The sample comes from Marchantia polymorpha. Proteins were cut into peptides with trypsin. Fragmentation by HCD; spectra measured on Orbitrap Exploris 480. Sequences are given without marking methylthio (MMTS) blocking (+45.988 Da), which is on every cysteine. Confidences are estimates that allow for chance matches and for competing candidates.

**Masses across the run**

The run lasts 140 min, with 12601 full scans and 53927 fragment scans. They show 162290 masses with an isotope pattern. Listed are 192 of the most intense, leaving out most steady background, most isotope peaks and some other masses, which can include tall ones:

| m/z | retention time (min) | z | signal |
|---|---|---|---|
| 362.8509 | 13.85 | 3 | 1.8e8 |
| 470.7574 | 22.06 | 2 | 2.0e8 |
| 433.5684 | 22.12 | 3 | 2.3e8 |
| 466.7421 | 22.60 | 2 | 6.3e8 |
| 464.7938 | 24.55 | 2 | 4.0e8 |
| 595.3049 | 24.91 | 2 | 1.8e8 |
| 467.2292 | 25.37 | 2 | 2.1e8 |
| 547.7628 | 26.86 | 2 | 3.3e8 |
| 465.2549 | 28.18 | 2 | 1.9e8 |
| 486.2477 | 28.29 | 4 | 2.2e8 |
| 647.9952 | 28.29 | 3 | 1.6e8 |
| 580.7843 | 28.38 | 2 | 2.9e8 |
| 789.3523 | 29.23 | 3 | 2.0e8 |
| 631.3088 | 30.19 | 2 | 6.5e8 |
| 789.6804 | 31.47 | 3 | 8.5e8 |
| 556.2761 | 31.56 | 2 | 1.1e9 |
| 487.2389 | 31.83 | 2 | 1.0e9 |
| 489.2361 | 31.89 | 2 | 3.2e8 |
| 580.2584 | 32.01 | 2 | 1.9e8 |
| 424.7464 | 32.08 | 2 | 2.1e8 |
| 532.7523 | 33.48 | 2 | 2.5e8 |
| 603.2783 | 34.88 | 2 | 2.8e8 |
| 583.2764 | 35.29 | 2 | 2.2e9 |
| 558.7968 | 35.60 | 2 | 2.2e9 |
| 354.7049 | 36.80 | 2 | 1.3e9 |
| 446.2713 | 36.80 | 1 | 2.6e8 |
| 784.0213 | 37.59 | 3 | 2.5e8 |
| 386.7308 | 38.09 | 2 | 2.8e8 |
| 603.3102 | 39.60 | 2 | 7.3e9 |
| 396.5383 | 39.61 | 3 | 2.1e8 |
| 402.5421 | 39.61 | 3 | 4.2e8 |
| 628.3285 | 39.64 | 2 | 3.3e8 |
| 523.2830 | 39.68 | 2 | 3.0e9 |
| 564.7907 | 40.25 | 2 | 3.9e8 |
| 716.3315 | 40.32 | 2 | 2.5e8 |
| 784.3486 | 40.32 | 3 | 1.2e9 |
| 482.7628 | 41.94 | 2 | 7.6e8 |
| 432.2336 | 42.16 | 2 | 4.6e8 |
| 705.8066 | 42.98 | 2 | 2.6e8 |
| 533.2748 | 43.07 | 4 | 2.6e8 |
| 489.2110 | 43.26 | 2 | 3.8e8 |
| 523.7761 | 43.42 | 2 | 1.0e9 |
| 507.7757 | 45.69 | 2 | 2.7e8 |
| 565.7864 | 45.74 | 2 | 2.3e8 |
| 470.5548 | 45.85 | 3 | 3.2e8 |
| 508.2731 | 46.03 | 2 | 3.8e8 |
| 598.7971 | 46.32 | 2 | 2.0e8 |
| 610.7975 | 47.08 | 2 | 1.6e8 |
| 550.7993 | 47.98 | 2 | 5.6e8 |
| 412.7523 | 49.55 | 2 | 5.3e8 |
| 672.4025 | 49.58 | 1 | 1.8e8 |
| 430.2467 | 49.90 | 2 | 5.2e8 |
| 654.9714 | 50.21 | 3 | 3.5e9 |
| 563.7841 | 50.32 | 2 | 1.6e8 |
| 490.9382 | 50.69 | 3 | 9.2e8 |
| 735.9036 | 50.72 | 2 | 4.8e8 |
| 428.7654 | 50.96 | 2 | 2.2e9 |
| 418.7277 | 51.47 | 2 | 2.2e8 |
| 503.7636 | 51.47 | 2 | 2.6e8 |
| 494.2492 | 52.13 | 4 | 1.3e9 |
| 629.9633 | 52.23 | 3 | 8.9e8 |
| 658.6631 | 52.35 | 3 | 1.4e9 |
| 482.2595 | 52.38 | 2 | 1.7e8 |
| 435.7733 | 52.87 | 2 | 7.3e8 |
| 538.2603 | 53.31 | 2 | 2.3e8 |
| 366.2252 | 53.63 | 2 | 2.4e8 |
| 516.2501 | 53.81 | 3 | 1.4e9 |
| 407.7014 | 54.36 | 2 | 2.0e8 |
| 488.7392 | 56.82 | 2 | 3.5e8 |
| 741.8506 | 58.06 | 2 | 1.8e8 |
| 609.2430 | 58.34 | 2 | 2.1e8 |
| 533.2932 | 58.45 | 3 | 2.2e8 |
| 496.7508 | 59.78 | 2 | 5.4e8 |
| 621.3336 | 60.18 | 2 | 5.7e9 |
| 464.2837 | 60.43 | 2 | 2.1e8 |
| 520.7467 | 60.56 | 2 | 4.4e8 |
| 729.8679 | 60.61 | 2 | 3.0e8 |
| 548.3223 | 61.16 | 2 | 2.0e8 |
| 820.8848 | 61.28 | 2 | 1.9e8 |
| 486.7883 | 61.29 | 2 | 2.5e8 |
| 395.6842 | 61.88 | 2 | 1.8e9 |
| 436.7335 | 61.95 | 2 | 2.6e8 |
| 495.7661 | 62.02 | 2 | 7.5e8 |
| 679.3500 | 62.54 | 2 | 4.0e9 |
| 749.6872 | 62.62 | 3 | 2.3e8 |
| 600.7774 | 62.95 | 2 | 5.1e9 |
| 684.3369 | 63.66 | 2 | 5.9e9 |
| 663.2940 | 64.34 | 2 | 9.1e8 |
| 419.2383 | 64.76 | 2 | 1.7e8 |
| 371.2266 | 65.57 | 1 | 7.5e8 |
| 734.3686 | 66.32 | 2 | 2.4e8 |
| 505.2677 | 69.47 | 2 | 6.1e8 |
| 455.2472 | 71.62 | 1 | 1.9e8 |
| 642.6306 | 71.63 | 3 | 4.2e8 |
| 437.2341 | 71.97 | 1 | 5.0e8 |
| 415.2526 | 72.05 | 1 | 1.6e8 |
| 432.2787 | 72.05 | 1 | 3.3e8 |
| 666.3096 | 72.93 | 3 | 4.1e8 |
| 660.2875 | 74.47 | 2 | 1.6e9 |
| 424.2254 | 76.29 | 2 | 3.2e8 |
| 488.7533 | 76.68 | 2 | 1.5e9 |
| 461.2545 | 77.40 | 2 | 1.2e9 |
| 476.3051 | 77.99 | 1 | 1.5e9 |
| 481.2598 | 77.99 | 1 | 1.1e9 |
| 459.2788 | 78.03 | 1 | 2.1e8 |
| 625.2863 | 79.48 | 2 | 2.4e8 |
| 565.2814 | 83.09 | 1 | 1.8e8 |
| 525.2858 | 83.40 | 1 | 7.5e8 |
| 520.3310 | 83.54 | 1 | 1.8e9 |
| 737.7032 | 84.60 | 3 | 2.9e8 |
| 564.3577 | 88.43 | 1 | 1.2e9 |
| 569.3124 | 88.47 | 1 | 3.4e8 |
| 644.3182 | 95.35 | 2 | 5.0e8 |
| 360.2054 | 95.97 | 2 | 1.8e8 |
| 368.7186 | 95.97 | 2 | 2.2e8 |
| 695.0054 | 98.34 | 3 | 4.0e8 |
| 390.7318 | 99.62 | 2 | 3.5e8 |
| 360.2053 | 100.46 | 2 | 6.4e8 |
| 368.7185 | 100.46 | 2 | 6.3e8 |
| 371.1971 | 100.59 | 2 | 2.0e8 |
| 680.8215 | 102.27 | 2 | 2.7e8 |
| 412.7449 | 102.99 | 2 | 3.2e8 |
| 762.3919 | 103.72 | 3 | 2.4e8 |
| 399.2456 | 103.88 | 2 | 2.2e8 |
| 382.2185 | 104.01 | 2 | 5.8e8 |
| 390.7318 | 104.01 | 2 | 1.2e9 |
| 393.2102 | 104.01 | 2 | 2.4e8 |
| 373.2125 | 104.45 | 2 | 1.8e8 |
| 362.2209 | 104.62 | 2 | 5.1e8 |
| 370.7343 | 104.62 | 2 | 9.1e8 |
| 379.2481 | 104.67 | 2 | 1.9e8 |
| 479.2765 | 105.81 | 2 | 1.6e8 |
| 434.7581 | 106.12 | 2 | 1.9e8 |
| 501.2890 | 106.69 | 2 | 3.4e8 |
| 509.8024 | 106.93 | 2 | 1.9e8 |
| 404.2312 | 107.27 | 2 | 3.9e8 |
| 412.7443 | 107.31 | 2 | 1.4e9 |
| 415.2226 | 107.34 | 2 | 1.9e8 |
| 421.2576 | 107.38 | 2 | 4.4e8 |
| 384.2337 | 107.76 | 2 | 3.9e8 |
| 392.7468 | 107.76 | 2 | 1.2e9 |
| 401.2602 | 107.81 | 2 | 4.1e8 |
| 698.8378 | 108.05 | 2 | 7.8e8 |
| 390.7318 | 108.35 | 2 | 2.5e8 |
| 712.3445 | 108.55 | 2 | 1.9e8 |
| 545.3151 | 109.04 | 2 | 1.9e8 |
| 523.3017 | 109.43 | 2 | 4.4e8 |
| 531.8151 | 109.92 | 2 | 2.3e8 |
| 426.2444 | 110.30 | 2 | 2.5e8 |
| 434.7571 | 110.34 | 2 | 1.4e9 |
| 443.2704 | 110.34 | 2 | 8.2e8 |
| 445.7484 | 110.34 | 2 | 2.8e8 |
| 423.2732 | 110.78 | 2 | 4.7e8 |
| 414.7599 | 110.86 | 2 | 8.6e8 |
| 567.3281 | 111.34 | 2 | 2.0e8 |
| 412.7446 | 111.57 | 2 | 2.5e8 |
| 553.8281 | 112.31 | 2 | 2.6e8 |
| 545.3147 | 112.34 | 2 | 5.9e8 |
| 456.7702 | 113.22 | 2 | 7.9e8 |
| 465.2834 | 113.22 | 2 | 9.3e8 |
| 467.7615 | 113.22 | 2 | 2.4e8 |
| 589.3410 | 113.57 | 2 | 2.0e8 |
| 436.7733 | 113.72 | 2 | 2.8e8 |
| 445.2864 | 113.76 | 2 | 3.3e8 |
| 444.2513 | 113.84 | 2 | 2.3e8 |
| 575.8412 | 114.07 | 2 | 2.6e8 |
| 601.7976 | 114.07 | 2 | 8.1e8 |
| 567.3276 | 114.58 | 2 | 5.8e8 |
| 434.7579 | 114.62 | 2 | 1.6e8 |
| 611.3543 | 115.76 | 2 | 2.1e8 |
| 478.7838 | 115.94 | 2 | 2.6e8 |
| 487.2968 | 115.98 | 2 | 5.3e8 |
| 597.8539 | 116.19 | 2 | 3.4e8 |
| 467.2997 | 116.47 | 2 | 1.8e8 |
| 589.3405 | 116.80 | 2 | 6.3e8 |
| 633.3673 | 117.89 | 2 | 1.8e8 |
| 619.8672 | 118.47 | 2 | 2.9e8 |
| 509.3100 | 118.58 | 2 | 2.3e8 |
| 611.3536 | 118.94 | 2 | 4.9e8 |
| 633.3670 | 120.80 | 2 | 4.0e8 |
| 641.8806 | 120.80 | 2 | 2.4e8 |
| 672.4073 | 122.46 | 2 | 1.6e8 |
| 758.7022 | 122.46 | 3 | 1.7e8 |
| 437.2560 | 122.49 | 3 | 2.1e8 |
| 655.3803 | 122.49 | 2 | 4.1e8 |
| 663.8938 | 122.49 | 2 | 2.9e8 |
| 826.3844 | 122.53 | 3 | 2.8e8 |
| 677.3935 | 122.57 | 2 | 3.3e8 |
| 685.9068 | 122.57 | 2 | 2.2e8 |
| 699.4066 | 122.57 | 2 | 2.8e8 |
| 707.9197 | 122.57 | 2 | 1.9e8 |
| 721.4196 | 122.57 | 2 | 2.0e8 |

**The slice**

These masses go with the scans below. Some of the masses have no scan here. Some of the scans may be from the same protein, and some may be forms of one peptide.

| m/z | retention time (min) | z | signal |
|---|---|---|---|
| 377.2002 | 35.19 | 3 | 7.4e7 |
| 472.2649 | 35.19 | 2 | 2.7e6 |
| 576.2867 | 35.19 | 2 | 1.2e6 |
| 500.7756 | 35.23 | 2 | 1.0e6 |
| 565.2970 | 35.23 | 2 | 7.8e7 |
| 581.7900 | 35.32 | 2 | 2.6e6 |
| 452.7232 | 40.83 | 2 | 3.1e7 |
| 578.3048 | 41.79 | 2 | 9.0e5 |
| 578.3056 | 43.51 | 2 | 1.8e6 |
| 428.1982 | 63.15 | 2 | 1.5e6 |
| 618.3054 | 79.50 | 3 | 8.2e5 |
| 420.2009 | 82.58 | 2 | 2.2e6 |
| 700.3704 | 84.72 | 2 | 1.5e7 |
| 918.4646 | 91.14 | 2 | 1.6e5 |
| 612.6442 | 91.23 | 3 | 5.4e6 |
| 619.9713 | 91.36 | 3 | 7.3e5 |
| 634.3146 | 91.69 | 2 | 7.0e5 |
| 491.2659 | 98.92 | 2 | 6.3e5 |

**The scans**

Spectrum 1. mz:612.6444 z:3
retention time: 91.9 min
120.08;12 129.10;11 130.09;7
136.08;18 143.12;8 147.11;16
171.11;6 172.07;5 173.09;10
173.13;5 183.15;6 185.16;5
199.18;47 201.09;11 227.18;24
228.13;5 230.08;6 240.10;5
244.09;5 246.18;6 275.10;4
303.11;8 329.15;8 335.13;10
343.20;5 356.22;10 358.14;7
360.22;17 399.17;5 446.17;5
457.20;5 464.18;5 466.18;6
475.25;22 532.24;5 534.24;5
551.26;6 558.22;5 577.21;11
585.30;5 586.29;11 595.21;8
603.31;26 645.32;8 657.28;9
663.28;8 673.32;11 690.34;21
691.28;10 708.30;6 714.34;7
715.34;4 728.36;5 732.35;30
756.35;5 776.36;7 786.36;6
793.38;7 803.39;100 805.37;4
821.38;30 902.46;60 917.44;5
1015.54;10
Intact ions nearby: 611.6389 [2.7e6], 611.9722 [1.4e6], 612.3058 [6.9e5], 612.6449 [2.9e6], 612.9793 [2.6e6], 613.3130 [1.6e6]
Best candidate: LLEYGNMLVAEQDNVK
Probability correct: 99%
Source protein: Ribulose bisphosphate carboxylase/oxygenase activase, chloroplastic (AXG93_3242s1460, A0A176WIP6)
Marked peaks:
m/z 147.11: y1
m/z 246.18: y2
m/z 360.22: y3
m/z 475.25: y4
m/z 603.31: y5
m/z 732.35: y6
m/z 803.39: y7
m/z 902.46: y8
m/z 1015.54: y9
m/z 227.18: b2
m/z 356.22: b3
m/z 690.34: b6
m/z 821.38: b7
m/z 129.10: y1-H2O
m/z 130.09: y1-NH3
m/z 343.20: y3-NH3
m/z 585.30: y5-H2O
m/z 586.29: y5-NH3
m/z 714.34: y6-H2O
m/z 786.36: y7-NH3
m/z 673.32: b6-NH3
m/z 917.44: b8-NH3
m/z 199.18: a2
m/z 143.12: internal-VA-CO
m/z 171.11: internal-VA
m/z 172.07: internal-GN
m/z 173.09: internal-AE-CO
m/z 201.09: internal-AE
m/z 230.08: internal-DN
m/z 244.09: internal-QD
m/z 303.11: internal-GNM
m/z 329.15: internal-AEQ
m/z 335.13: internal-YGN
m/z 358.14: internal-QDN
m/z 457.20: internal-QDNV
m/z 464.18: internal-EYGN
m/z 466.18: internal-YGNM
m/z 136.08: immonium Y

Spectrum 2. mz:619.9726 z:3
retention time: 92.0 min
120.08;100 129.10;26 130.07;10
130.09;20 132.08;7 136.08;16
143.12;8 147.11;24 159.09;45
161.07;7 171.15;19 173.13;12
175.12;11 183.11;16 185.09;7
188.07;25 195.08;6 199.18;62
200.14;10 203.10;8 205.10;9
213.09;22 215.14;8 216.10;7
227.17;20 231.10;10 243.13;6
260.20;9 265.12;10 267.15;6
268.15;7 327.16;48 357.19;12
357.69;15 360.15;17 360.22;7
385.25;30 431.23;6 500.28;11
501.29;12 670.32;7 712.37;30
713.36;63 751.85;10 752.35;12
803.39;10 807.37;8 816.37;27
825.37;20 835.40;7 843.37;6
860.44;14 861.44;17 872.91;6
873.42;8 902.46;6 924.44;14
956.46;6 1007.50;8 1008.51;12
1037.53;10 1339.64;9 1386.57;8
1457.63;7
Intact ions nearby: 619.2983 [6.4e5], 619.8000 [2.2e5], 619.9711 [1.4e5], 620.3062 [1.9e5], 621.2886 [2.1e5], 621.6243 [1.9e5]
Best candidate: no confident match

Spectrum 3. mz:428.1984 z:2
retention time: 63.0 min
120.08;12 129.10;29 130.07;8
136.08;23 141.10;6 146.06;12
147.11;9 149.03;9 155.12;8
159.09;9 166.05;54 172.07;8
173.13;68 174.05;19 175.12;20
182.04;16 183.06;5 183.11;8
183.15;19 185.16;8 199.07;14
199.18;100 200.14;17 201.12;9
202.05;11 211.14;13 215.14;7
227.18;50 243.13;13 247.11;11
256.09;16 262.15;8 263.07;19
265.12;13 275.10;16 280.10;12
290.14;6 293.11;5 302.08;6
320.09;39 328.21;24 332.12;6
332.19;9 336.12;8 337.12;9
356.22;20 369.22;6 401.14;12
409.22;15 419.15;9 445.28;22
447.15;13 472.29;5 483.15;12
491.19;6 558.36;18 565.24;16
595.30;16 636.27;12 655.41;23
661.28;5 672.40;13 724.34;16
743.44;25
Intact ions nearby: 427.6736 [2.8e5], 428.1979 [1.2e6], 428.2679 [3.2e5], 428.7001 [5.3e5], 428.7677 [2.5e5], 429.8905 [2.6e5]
Best candidate: LLEYGNM(ox)
Probability correct: 98%
Source protein: Ribulose bisphosphate carboxylase/oxygenase activase, chloroplastic (AXG93_3242s1460, A0A176WIP6)
Marked peaks:
m/z 166.05: y1
m/z 280.10: y2
m/z 337.12: y3
m/z 227.18: b2
m/z 356.22: b3
m/z 263.07: y2-NH3
m/z 320.09: y3-NH3
m/z 483.15: y4-NH3
m/z 199.18: a2
m/z 136.08: immonium Y

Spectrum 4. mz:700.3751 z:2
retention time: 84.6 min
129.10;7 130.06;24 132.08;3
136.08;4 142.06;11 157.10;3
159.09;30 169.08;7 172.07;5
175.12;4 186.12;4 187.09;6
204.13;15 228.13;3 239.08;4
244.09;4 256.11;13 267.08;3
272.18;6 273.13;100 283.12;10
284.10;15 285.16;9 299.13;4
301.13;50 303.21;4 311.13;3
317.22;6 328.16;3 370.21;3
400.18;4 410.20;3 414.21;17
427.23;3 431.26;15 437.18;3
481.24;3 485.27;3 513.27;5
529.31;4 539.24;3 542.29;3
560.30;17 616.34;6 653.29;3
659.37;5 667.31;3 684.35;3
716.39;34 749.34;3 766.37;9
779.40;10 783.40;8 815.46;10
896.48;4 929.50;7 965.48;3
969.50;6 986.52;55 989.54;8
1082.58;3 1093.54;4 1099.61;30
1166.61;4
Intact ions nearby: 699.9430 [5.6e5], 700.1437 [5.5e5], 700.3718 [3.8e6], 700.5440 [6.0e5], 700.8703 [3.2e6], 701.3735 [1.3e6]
Best candidate: NWIGNVGVENIGK
Probability correct: 90%
Source protein: Ribulose bisphosphate carboxylase/oxygenase activase, chloroplastic (AXG93_3242s1460, A0A176WIP6)
Marked peaks:
m/z 204.13: y2
m/z 317.22: y3
m/z 431.26: y4
m/z 560.30: y5
m/z 659.37: y6
m/z 716.39: y7
m/z 815.46: y8
m/z 929.50: y9
m/z 986.52: y10
m/z 1099.61: y11
m/z 301.13: b2
m/z 414.21: b3
m/z 684.35: b6
m/z 129.10: y1-H2O
m/z 186.12: y2-H2O
m/z 542.29: y5-H2O
m/z 969.50: y10-NH3
m/z 1082.58: y11-NH3
m/z 283.12: b2-H2O
m/z 284.10: b2-NH3
m/z 667.31: b6-NH3
m/z 273.13: a2
m/z 157.10: internal-VG
m/z 172.07: internal-GN
m/z 228.13: internal-NI
m/z 244.09: internal-EN
m/z 285.16: internal-IGN
m/z 328.16: internal-GNVG
m/z 370.21: internal-NVGV
m/z 400.18: internal-GVEN
m/z 159.09: immonium W

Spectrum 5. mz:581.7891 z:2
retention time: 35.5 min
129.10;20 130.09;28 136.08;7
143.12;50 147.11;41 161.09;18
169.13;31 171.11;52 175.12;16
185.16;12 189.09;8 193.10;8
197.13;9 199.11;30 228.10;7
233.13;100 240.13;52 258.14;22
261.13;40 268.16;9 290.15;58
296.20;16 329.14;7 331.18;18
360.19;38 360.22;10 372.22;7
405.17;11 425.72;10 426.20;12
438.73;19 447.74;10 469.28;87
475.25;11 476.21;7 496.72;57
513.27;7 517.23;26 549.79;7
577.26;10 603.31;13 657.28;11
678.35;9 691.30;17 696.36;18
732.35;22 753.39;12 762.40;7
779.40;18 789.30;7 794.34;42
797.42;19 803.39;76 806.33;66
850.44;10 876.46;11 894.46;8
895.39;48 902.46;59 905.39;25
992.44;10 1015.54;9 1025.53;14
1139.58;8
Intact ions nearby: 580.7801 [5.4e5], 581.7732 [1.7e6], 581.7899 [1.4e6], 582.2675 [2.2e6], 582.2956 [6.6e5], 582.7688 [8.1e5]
Compared with scan 1, this peptide measures about 673.35 Da lighter. Recurring here: scan 1's y1, y3, y4, y5, y6, y7, y8 and y9.
Best candidate: M(ox)LVAEQDNVK
Probability correct: 99%
Source protein: Ribulose bisphosphate carboxylase/oxygenase activase, chloroplastic (AXG93_3242s1460, A0A176WIP6)
Marked peaks:
m/z 147.11: y1
m/z 360.22: y3
m/z 475.25: y4
m/z 603.31: y5
m/z 732.35: y6
m/z 803.39: y7
m/z 902.46: y8
m/z 1015.54: y9
m/z 261.13: b2
m/z 360.19: b3
m/z 129.10: y1-H2O
m/z 130.09: y1-NH3
m/z 197.13: b2-CH4SO
m/z 296.20: b3-CH4SO
m/z 233.13: a2
m/z 549.79: prec-CH4SO++
m/z 329.14: internal-AEQ

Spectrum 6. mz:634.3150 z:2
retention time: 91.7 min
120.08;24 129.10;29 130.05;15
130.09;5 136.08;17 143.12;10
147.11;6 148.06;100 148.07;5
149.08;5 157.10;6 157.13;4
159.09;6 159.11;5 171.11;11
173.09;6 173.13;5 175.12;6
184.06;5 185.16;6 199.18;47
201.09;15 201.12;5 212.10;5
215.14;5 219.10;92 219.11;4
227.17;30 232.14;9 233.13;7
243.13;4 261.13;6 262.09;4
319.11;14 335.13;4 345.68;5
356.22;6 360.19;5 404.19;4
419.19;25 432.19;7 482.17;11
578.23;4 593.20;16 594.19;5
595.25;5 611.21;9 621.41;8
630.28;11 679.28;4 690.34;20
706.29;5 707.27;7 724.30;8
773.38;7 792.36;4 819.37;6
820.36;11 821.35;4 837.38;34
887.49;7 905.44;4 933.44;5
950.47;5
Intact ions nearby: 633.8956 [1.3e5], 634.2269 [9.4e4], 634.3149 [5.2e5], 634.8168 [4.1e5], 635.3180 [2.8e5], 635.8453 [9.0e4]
Relative to scan 1, this peptide measures about 568.30 Da lighter. Recurring here: scan 1's b2, b3 and b6.
Best candidate: LLEYGNM(ox)LVAE
Probability correct: 99%
Source protein: Ribulose bisphosphate carboxylase/oxygenase activase, chloroplastic (AXG93_3242s1460, A0A176WIP6)
Marked peaks:
m/z 148.06: y1
m/z 219.10: y2
m/z 227.17: b2
m/z 356.22: b3
m/z 690.34: b6
m/z 837.38: b7
m/z 950.47: b8
m/z 130.05: y1-H2O
m/z 201.09: y2-H2O
m/z 773.38: b7-CH4SO
m/z 819.37: b7-H2O
m/z 820.36: b7-NH3
m/z 933.44: b8-NH3
m/z 199.18: a2
m/z 143.12: internal-VA-CO
m/z 171.11: internal-VA
m/z 215.14: internal-LE-CO
m/z 233.13: internal-M(ox)L-CO
m/z 243.13: internal-LE
m/z 261.13: internal-M(ox)L
m/z 262.09: internal-NM(ox)
m/z 319.11: internal-GNM(ox)
m/z 335.13: internal-YGN
m/z 360.19: internal-M(ox)LV
m/z 432.19: internal-GNM(ox)L
m/z 482.17: internal-YGNM(ox)
m/z 136.08: immonium Y

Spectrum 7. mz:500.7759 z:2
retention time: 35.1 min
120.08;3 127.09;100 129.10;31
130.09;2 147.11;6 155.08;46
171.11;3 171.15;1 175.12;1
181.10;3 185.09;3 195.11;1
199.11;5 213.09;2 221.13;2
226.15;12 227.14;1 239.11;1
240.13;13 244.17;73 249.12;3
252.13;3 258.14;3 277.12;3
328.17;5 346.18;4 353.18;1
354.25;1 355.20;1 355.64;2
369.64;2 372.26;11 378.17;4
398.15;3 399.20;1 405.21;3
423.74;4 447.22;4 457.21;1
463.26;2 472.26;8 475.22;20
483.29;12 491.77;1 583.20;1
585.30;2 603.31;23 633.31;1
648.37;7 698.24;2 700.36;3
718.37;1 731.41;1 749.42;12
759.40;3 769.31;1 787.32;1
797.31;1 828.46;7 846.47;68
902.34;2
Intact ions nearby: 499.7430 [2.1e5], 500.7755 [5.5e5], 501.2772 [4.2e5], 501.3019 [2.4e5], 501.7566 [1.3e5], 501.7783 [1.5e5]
Best candidate: GPPTFEKPK
Probability correct: 99%
Source protein: Ribulose bisphosphate carboxylase/oxygenase activase, chloroplastic (AXG93_3242s1460, A0A176WIP6)
Marked peaks:
m/z 147.11: y1
m/z 244.17: y2
m/z 372.26: y3
m/z 648.37: y5
m/z 749.42: y6
m/z 846.47: y7
m/z 423.74: y7++
m/z 472.26: y8++
m/z 155.08: b2
m/z 252.13: b3
m/z 353.18: b4
m/z 129.10: y1-H2O
m/z 130.09: y1-NH3
m/z 226.15: y2-H2O
m/z 227.14: y2-NH3
m/z 354.25: y3-H2O
m/z 483.29: y4-H2O
m/z 731.41: y6-H2O
m/z 828.46: y7-H2O
m/z 463.26: y8-H2O++
m/z 127.09: a2
m/z 491.77: prec-H2O++
m/z 171.11: internal-PT-CO
m/z 181.10: internal-PT-H2O
m/z 195.11: internal-PP
m/z 199.11: internal-PT
m/z 221.13: internal-TF-CO
m/z 240.13: internal-EK-H2O
m/z 249.12: internal-TF
m/z 258.14: internal-EK
m/z 277.12: internal-FE
m/z 328.17: internal-PTF-H2O
m/z 346.18: internal-PTF
m/z 355.20: internal-EKP
m/z 378.17: internal-TFE
m/z 405.21: internal-FEK
m/z 475.22: internal-PTFE
m/z 603.31: internal-PTFEK
m/z 700.36: internal-PPTFEK
m/z 120.08: immonium F

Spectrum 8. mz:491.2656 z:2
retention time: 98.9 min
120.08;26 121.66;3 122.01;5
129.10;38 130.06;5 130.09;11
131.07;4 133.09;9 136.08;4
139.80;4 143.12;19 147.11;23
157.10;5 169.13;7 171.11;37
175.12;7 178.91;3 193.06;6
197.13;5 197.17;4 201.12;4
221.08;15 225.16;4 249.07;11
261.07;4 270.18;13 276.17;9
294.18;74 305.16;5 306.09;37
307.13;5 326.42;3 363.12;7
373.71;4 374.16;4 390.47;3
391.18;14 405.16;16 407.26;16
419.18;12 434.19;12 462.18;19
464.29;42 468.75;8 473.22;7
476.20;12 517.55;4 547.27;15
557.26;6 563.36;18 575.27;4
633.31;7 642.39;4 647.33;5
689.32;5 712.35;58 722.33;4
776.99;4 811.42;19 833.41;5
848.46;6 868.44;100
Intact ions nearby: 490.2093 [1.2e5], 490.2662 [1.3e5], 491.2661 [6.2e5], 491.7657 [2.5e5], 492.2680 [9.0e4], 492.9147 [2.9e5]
Best candidate: IGVCVGIFK
Probability correct: 99%
Source protein: Ribulose bisphosphate carboxylase/oxygenase activase, chloroplastic (AXG93_3242s1460, A0A176WIP6)
Marked peaks:
m/z 147.11: y1
m/z 294.18: y2
m/z 407.26: y3
m/z 464.29: y4
m/z 563.36: y5
m/z 712.35: y6
m/z 811.42: y7
m/z 868.44: y8
m/z 171.11: b2
m/z 270.18: b3
m/z 419.18: b4
m/z 575.27: b6
m/z 129.10: y1-H2O
m/z 130.09: y1-NH3
m/z 276.17: y2-H2O
m/z 557.26: b6-H2O
m/z 143.12: a2
m/z 391.18: a4
m/z 547.27: a6
m/z 157.10: internal-GV
m/z 221.08: internal-VC-CO
m/z 249.07: internal-VC
m/z 306.09: internal-GVC
m/z 405.16: internal-GVCV
m/z 120.08: immonium F

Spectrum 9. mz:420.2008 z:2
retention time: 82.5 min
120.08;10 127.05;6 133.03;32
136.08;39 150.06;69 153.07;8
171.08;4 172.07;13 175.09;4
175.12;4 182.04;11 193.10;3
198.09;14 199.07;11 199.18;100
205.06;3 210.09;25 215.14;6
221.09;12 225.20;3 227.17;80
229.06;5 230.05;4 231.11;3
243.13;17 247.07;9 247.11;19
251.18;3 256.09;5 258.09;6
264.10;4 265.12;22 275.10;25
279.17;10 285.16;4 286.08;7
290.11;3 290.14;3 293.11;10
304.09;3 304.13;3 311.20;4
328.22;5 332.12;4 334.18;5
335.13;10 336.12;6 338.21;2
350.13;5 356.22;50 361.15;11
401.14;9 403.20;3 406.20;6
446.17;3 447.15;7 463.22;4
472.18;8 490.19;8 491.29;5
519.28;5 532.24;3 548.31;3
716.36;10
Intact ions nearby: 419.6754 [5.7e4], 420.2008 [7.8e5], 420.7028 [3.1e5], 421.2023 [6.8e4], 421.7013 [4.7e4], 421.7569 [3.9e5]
Compared with scan 3, this peptide measures about 16.00 Da lighter. The peaks in common include scan 3's b2 and b3. Shifted by that mass: scan 3's y1 to 150.06, y2 to 264.10.
Best candidate: LLEYGNM
Probability correct: 95%
Source protein: Ribulose bisphosphate carboxylase/oxygenase activase, chloroplastic (AXG93_3242s1460, A0A176WIP6)
Marked peaks:
m/z 150.06: y1
m/z 264.10: y2
m/z 227.17: b2
m/z 356.22: b3
m/z 519.28: b4
m/z 247.07: y2-NH3
m/z 304.09: y3-NH3
m/z 338.21: b3-H2O
m/z 199.18: a2
m/z 328.22: a3
m/z 491.29: a4
m/z 172.07: internal-GN
m/z 193.10: internal-YG-CO
m/z 215.14: internal-LE-CO
m/z 221.09: internal-YG
m/z 243.13: internal-LE
m/z 265.12: internal-EY-CO
m/z 275.10: internal-EY-H2O
m/z 293.11: internal-EY
m/z 332.12: internal-EYG-H2O
m/z 335.13: internal-YGN
m/z 350.13: internal-EYG
m/z 406.20: internal-LEY
m/z 463.22: internal-LEYG
m/z 136.08: immonium Y

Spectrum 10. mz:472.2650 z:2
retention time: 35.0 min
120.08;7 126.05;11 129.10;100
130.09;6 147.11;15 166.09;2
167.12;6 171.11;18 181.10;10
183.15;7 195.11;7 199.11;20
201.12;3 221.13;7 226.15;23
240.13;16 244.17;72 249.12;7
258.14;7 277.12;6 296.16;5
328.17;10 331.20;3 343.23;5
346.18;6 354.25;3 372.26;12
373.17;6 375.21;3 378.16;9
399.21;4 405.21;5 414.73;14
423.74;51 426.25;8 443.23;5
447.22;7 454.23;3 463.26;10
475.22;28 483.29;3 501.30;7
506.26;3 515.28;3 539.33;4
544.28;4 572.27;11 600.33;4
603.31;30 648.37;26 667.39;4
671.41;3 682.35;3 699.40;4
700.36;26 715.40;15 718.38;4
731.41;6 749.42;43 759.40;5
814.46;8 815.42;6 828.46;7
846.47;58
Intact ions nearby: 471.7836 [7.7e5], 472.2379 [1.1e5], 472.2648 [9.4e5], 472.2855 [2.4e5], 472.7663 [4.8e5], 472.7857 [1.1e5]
Relative to scan 7, the neutral mass is about 57.02 Da lighter. Shared peaks include that scan's y1, y2, y3, y5, y6, y7 and y7++. Shifted by that mass: that scan's b3 to 195.11 (b2 here), b4 to 296.16 (b3 here).
Best candidate: PPTFEKPK
Probability correct: 99%
Source protein: Ribulose bisphosphate carboxylase/oxygenase activase, chloroplastic (AXG93_3242s1460, A0A176WIP6)
Marked peaks:
m/z 147.11: y1
m/z 244.17: y2
m/z 372.26: y3
m/z 501.30: y4
m/z 648.37: y5
m/z 749.42: y6
m/z 375.21: y6++
m/z 846.47: y7
m/z 423.74: y7++
m/z 195.11: b2
m/z 296.16: b3
m/z 443.23: b4
m/z 572.27: b5
m/z 700.36: b6
m/z 399.21: b7++
m/z 129.10: y1-H2O
m/z 130.09: y1-NH3
m/z 226.15: y2-H2O
m/z 354.25: y3-H2O
m/z 483.29: y4-H2O
m/z 731.41: y6-H2O
m/z 828.46: y7-H2O
m/z 414.73: y7-H2O++
m/z 682.35: b6-H2O
m/z 167.12: a2
m/z 544.28: a5
m/z 463.26: prec-H2O++
m/z 171.11: internal-PT-CO
m/z 181.10: internal-PT-H2O
m/z 199.11: internal-PT
m/z 221.13: internal-TF-CO
m/z 240.13: internal-EK-H2O
m/z 249.12: internal-TF
m/z 258.14: internal-EK
m/z 277.12: internal-FE
m/z 328.17: internal-PTF-H2O
m/z 346.18: internal-PTF
m/z 378.16: internal-TFE
m/z 405.21: internal-FEK
m/z 475.22: internal-PTFE
m/z 506.26: internal-TFEK
m/z 603.31: internal-PTFEK
m/z 120.08: immonium F

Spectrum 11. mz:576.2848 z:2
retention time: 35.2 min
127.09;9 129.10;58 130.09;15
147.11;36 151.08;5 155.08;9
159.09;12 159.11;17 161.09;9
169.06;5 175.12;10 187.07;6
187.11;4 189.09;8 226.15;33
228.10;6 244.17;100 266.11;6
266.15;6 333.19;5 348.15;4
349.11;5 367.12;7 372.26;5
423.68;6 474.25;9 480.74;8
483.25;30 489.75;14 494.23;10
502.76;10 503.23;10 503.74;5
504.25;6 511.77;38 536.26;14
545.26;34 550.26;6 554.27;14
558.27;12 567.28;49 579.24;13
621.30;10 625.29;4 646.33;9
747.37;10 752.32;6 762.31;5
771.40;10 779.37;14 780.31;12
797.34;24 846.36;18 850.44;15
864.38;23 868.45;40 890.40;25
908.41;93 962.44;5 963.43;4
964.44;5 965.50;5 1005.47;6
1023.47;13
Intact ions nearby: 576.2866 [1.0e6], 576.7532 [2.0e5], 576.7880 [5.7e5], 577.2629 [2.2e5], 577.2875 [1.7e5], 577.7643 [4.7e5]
Compared with scan 7, this peptide measures about 151.02 Da heavier. Recurring here: scan 7's y1, y2 and y3.
Best candidate: EGPPTFEKPK + a sodium ion in place of a proton (+21.982 Da) (site open)
Probability correct: 90%
Source protein: Ribulose bisphosphate carboxylase/oxygenase activase, chloroplastic (AXG93_3242s1460, A0A176WIP6)
Marked peaks:
m/z 147.11: y1
m/z 244.17: y2
m/z 372.26: y3
m/z 771.40: y6
m/z 868.45: y7
m/z 965.50: y8
m/z 483.25: y8++
m/z 511.77: y9++
m/z 187.07: b2
m/z 780.31: b7
m/z 908.41: b8
m/z 1005.47: b9
m/z 503.23: b9++
m/z 129.10: y1-H2O
m/z 130.09: y1-NH3
m/z 226.15: y2-H2O
m/z 850.44: y7-H2O
m/z 474.25: y8-H2O++
m/z 502.76: y9-H2O++
m/z 169.06: b2-H2O
m/z 266.11: b3-H2O
m/z 762.31: b7-H2O
m/z 890.40: b8-H2O
m/z 494.23: b9-H2O++
m/z 752.32: a7
m/z 567.28: prec-H2O++
m/z 127.09: internal-GP-CO
m/z 155.08: internal-GP
m/z 625.29: internal-PTFE(na)K

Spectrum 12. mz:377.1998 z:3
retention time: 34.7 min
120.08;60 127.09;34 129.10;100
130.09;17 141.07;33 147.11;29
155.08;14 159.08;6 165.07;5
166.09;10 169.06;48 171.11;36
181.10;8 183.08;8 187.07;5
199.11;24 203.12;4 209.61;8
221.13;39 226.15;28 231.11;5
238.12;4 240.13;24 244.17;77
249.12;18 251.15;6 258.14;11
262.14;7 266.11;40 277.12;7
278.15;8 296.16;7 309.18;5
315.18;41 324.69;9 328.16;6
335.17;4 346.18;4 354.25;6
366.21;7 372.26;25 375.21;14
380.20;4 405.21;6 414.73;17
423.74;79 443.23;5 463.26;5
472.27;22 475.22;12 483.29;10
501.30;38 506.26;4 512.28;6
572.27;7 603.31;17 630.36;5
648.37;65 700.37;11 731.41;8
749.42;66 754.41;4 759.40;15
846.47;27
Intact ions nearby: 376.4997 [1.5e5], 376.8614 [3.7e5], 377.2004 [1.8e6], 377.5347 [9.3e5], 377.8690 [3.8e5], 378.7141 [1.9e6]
Compared with scan 11, this peptide measures about 21.98 Da lighter. The peaks in common include scan 11's b2, y1, y2 and y3. Shifted by that mass, divided by the ion's charge: that scan's y6 to 749.42, y7 to 846.47, y8++ to 472.27.
Best candidate: EGPPTFEKPK
Probability correct: 99%
Source protein: Ribulose bisphosphate carboxylase/oxygenase activase, chloroplastic (AXG93_3242s1460, A0A176WIP6)
Marked peaks:
m/z 147.11: y1
m/z 244.17: y2
m/z 372.26: y3
m/z 501.30: y4
m/z 648.37: y5
m/z 324.69: y5++
m/z 749.42: y6
m/z 375.21: y6++
m/z 846.47: y7
m/z 423.74: y7++
m/z 472.27: y8++
m/z 315.18: y8+++
m/z 187.07: b2
m/z 129.10: y1-H2O
m/z 130.09: y1-NH3
m/z 226.15: y2-H2O
m/z 354.25: y3-H2O
m/z 483.29: y4-H2O
m/z 630.36: y5-H2O
m/z 731.41: y6-H2O
m/z 366.21: y6-H2O++
m/z 414.73: y7-H2O++
m/z 463.26: y8-H2O++
m/z 169.06: b2-H2O
m/z 266.11: b3-H2O
m/z 159.08: a2
m/z 127.09: internal-GP-CO
m/z 155.08: internal-GP
m/z 171.11: internal-PT-CO
m/z 181.10: internal-PT-H2O
m/z 199.11: internal-PT
m/z 221.13: internal-TF-CO
m/z 231.11: internal-TF-H2O
m/z 240.13: internal-EK-H2O
m/z 249.12: internal-TF
m/z 258.14: internal-EK
m/z 277.12: internal-FE
m/z 278.15: internal-PPT-H2O
m/z 296.16: internal-PPT
m/z 328.16: internal-PTF-H2O
m/z 346.18: internal-PTF
m/z 405.21: internal-FEK
m/z 443.23: internal-PPTF
m/z 475.22: internal-PTFE
m/z 506.26: internal-TFEK
m/z 572.27: internal-PPTFE
m/z 603.31: internal-PTFEK
m/z 700.37: internal-PPTFEK
m/z 120.08: immonium F

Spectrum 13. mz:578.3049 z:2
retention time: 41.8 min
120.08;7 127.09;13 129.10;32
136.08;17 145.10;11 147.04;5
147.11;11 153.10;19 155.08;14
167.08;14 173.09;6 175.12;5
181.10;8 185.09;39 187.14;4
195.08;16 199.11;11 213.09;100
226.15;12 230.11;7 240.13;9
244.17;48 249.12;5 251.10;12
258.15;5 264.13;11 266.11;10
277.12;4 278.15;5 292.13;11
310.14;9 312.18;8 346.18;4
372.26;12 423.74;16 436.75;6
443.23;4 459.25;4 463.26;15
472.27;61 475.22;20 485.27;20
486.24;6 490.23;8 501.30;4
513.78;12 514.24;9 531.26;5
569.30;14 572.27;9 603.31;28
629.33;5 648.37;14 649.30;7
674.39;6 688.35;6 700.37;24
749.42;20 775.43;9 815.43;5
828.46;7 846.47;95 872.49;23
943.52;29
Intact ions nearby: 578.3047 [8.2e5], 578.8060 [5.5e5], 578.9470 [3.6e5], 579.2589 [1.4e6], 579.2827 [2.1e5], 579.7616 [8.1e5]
Best candidate: none found

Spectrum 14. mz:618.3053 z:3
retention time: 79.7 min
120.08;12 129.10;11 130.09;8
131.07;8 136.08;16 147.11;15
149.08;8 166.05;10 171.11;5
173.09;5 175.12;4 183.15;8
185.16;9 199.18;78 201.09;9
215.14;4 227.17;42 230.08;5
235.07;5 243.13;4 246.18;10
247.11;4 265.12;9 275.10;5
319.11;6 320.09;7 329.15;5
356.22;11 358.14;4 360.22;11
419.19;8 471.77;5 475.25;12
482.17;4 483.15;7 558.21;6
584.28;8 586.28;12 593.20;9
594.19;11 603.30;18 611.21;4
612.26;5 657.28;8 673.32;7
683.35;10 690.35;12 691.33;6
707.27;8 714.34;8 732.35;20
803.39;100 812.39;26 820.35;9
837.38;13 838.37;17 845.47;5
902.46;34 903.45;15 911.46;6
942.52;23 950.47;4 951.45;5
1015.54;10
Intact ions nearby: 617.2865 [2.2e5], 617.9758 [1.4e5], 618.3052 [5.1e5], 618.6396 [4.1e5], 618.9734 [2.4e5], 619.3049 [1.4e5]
Best candidate: LLEYGNM(ox)LVAEQDNVK with an M+1 precursor
Probability correct: 65%
Runners-up: LLEYGN(deam)M(ox)LVAEQDNVK (20%)
Either deamidation, or the instrument picked a heavier isotope.
Source protein: Ribulose bisphosphate carboxylase/oxygenase activase, chloroplastic (AXG93_3242s1460, A0A176WIP6)
Marked peaks, assuming the first:
m/z 147.11: y1
m/z 246.18: y2
m/z 360.22: y3
m/z 475.25: y4
m/z 732.35: y6
m/z 803.39: y7
m/z 902.46: y8
m/z 1015.54: y9
m/z 227.17: b2
m/z 356.22: b3
m/z 690.35: b6
m/z 837.38: b7
m/z 950.47: b8
m/z 129.10: y1-H2O
m/z 130.09: y1-NH3
m/z 586.28: y5-NH3
m/z 714.34: y6-H2O
m/z 673.32: b6-NH3
m/z 820.35: b7-NH3
m/z 199.18: a2
m/z 171.11: internal-VA
m/z 173.09: internal-AE-CO
m/z 201.09: internal-AE
m/z 215.14: internal-LE-CO
m/z 230.08: internal-DN
m/z 243.13: internal-LE
m/z 319.11: internal-GNM(ox)
m/z 329.15: internal-AEQ
m/z 358.14: internal-QDN
m/z 482.17: internal-YGNM(ox)
m/z 136.08: immonium Y

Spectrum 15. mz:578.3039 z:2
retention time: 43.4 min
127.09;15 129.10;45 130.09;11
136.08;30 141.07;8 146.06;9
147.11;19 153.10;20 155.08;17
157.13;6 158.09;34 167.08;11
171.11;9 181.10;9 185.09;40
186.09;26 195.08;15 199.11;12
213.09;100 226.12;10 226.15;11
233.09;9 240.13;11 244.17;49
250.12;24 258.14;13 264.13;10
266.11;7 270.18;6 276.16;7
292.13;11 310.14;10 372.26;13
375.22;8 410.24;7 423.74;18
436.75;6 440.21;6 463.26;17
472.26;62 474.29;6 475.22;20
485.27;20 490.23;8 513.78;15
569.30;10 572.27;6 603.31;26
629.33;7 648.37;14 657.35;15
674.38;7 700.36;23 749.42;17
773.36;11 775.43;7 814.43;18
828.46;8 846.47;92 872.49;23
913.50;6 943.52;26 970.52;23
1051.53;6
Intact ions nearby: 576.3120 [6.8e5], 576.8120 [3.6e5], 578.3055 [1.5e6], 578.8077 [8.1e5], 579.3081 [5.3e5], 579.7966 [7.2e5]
Best candidate: no peptide assigned

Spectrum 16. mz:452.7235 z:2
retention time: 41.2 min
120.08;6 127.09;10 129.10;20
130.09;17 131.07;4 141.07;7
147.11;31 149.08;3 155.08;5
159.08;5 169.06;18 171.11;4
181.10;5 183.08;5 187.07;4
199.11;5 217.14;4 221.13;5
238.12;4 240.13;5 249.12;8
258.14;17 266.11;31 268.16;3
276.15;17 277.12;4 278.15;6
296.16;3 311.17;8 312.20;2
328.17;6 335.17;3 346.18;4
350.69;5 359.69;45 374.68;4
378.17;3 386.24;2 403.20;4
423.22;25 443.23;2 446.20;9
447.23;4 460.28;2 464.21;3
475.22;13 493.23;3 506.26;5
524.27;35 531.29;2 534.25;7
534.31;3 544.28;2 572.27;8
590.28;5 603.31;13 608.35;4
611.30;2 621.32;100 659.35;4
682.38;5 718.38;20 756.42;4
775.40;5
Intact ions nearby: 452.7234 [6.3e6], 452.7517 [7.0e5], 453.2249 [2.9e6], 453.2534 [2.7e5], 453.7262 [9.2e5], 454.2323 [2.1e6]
Compared with scan 12, this peptide measures about 225.15 Da lighter. Shared peaks include scan 12's b2 and y1. Moved by the same mass, divided by the ion's charge: that scan's y4 to 276.15 (y2 here), y5 to 423.22 (y3 here), y6 to 524.27 (y4 here), y7 to 621.32 (y5 here), y7++ to 311.17 (y5++ here).
Best candidate: EGPPTFEK
Probability correct: 99%
Source protein: Ribulose bisphosphate carboxylase/oxygenase activase, chloroplastic (AXG93_3242s1460, A0A176WIP6)
Marked peaks:
m/z 147.11: y1
m/z 276.15: y2
m/z 423.22: y3
m/z 524.27: y4
m/z 621.32: y5
m/z 311.17: y5++
m/z 718.38: y6
m/z 359.69: y6++
m/z 775.40: y7
m/z 187.07: b2
m/z 129.10: y1-H2O
m/z 130.09: y1-NH3
m/z 258.14: y2-H2O
m/z 506.26: y4-H2O
m/z 603.31: y5-H2O
m/z 350.69: y6-H2O++
m/z 169.06: b2-H2O
m/z 266.11: b3-H2O
m/z 464.21: b5-H2O
m/z 159.08: a2
m/z 127.09: internal-GP-CO
m/z 155.08: internal-GP
m/z 171.11: internal-PT-CO
m/z 181.10: internal-PT-H2O
m/z 199.11: internal-PT
m/z 221.13: internal-TF-CO
m/z 249.12: internal-TF
m/z 277.12: internal-FE
m/z 278.15: internal-PPT-H2O
m/z 296.16: internal-PPT
m/z 328.17: internal-PTF-H2O
m/z 346.18: internal-PTF
m/z 378.17: internal-TFE
m/z 443.23: internal-PPTF
m/z 475.22: internal-PTFE
m/z 572.27: internal-PPTFE
m/z 120.08: immonium F

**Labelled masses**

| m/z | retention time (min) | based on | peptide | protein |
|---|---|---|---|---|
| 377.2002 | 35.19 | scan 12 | EGPPTFEKPK | Ribulose bisphosphate carboxylase/oxygenase activase, chloroplastic (A0A176WIP6) |
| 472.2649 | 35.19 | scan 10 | PPTFEKPK | Ribulose bisphosphate carboxylase/oxygenase activase, chloroplastic (A0A176WIP6) |
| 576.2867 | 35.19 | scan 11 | EGPPTFEKPK plus a sodium ion in place of a proton (+21.982 Da), site not determined | Ribulose bisphosphate carboxylase/oxygenase activase, chloroplastic (A0A176WIP6) |
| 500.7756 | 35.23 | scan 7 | GPPTFEKPK | Ribulose bisphosphate carboxylase/oxygenase activase, chloroplastic (A0A176WIP6) |
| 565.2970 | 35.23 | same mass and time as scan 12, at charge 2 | EGPPTFEKPK | Ribulose bisphosphate carboxylase/oxygenase activase, chloroplastic (A0A176WIP6) |
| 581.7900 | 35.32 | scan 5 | M(ox)LVAEQDNVK | Ribulose bisphosphate carboxylase/oxygenase activase, chloroplastic (A0A176WIP6) |
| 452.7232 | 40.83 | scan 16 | EGPPTFEK | Ribulose bisphosphate carboxylase/oxygenase activase, chloroplastic (A0A176WIP6) |
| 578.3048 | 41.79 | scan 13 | unlabelled | - |
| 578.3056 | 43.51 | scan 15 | unlabelled | - |
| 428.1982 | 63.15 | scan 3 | LLEYGNM(ox) | Ribulose bisphosphate carboxylase/oxygenase activase, chloroplastic (A0A176WIP6) |
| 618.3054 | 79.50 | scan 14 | LLEYGNM(ox)LVAEQDNVK with an M+1 precursor (uncertain) | Ribulose bisphosphate carboxylase/oxygenase activase, chloroplastic (A0A176WIP6) |
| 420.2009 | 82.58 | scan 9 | LLEYGNM | Ribulose bisphosphate carboxylase/oxygenase activase, chloroplastic (A0A176WIP6) |
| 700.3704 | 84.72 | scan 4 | NWIGNVGVENIGK | Ribulose bisphosphate carboxylase/oxygenase activase, chloroplastic (A0A176WIP6) |
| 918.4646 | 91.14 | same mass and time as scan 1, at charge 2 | LLEYGNMLVAEQDNVK | Ribulose bisphosphate carboxylase/oxygenase activase, chloroplastic (A0A176WIP6) |
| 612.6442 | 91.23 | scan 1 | LLEYGNMLVAEQDNVK | Ribulose bisphosphate carboxylase/oxygenase activase, chloroplastic (A0A176WIP6) |
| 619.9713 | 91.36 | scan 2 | unlabelled | - |
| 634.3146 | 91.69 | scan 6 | LLEYGNM(ox)LVAE | Ribulose bisphosphate carboxylase/oxygenase activase, chloroplastic (A0A176WIP6) |
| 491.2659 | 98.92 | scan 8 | IGVCVGIFK | Ribulose bisphosphate carboxylase/oxygenase activase, chloroplastic (A0A176WIP6) |

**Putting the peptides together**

- Scans 1, 3, 4, 5, 6, 7, 8, 9, 10, 11, 12, 14 and 16: 10 peptides of Ribulose bisphosphate carboxylase/oxygenase activase, chloroplastic (AXG93_3242s1460, A0A176WIP6). These scans cover residues 314-322, 360-372, 379-388 and 394-409 of its 479 residues.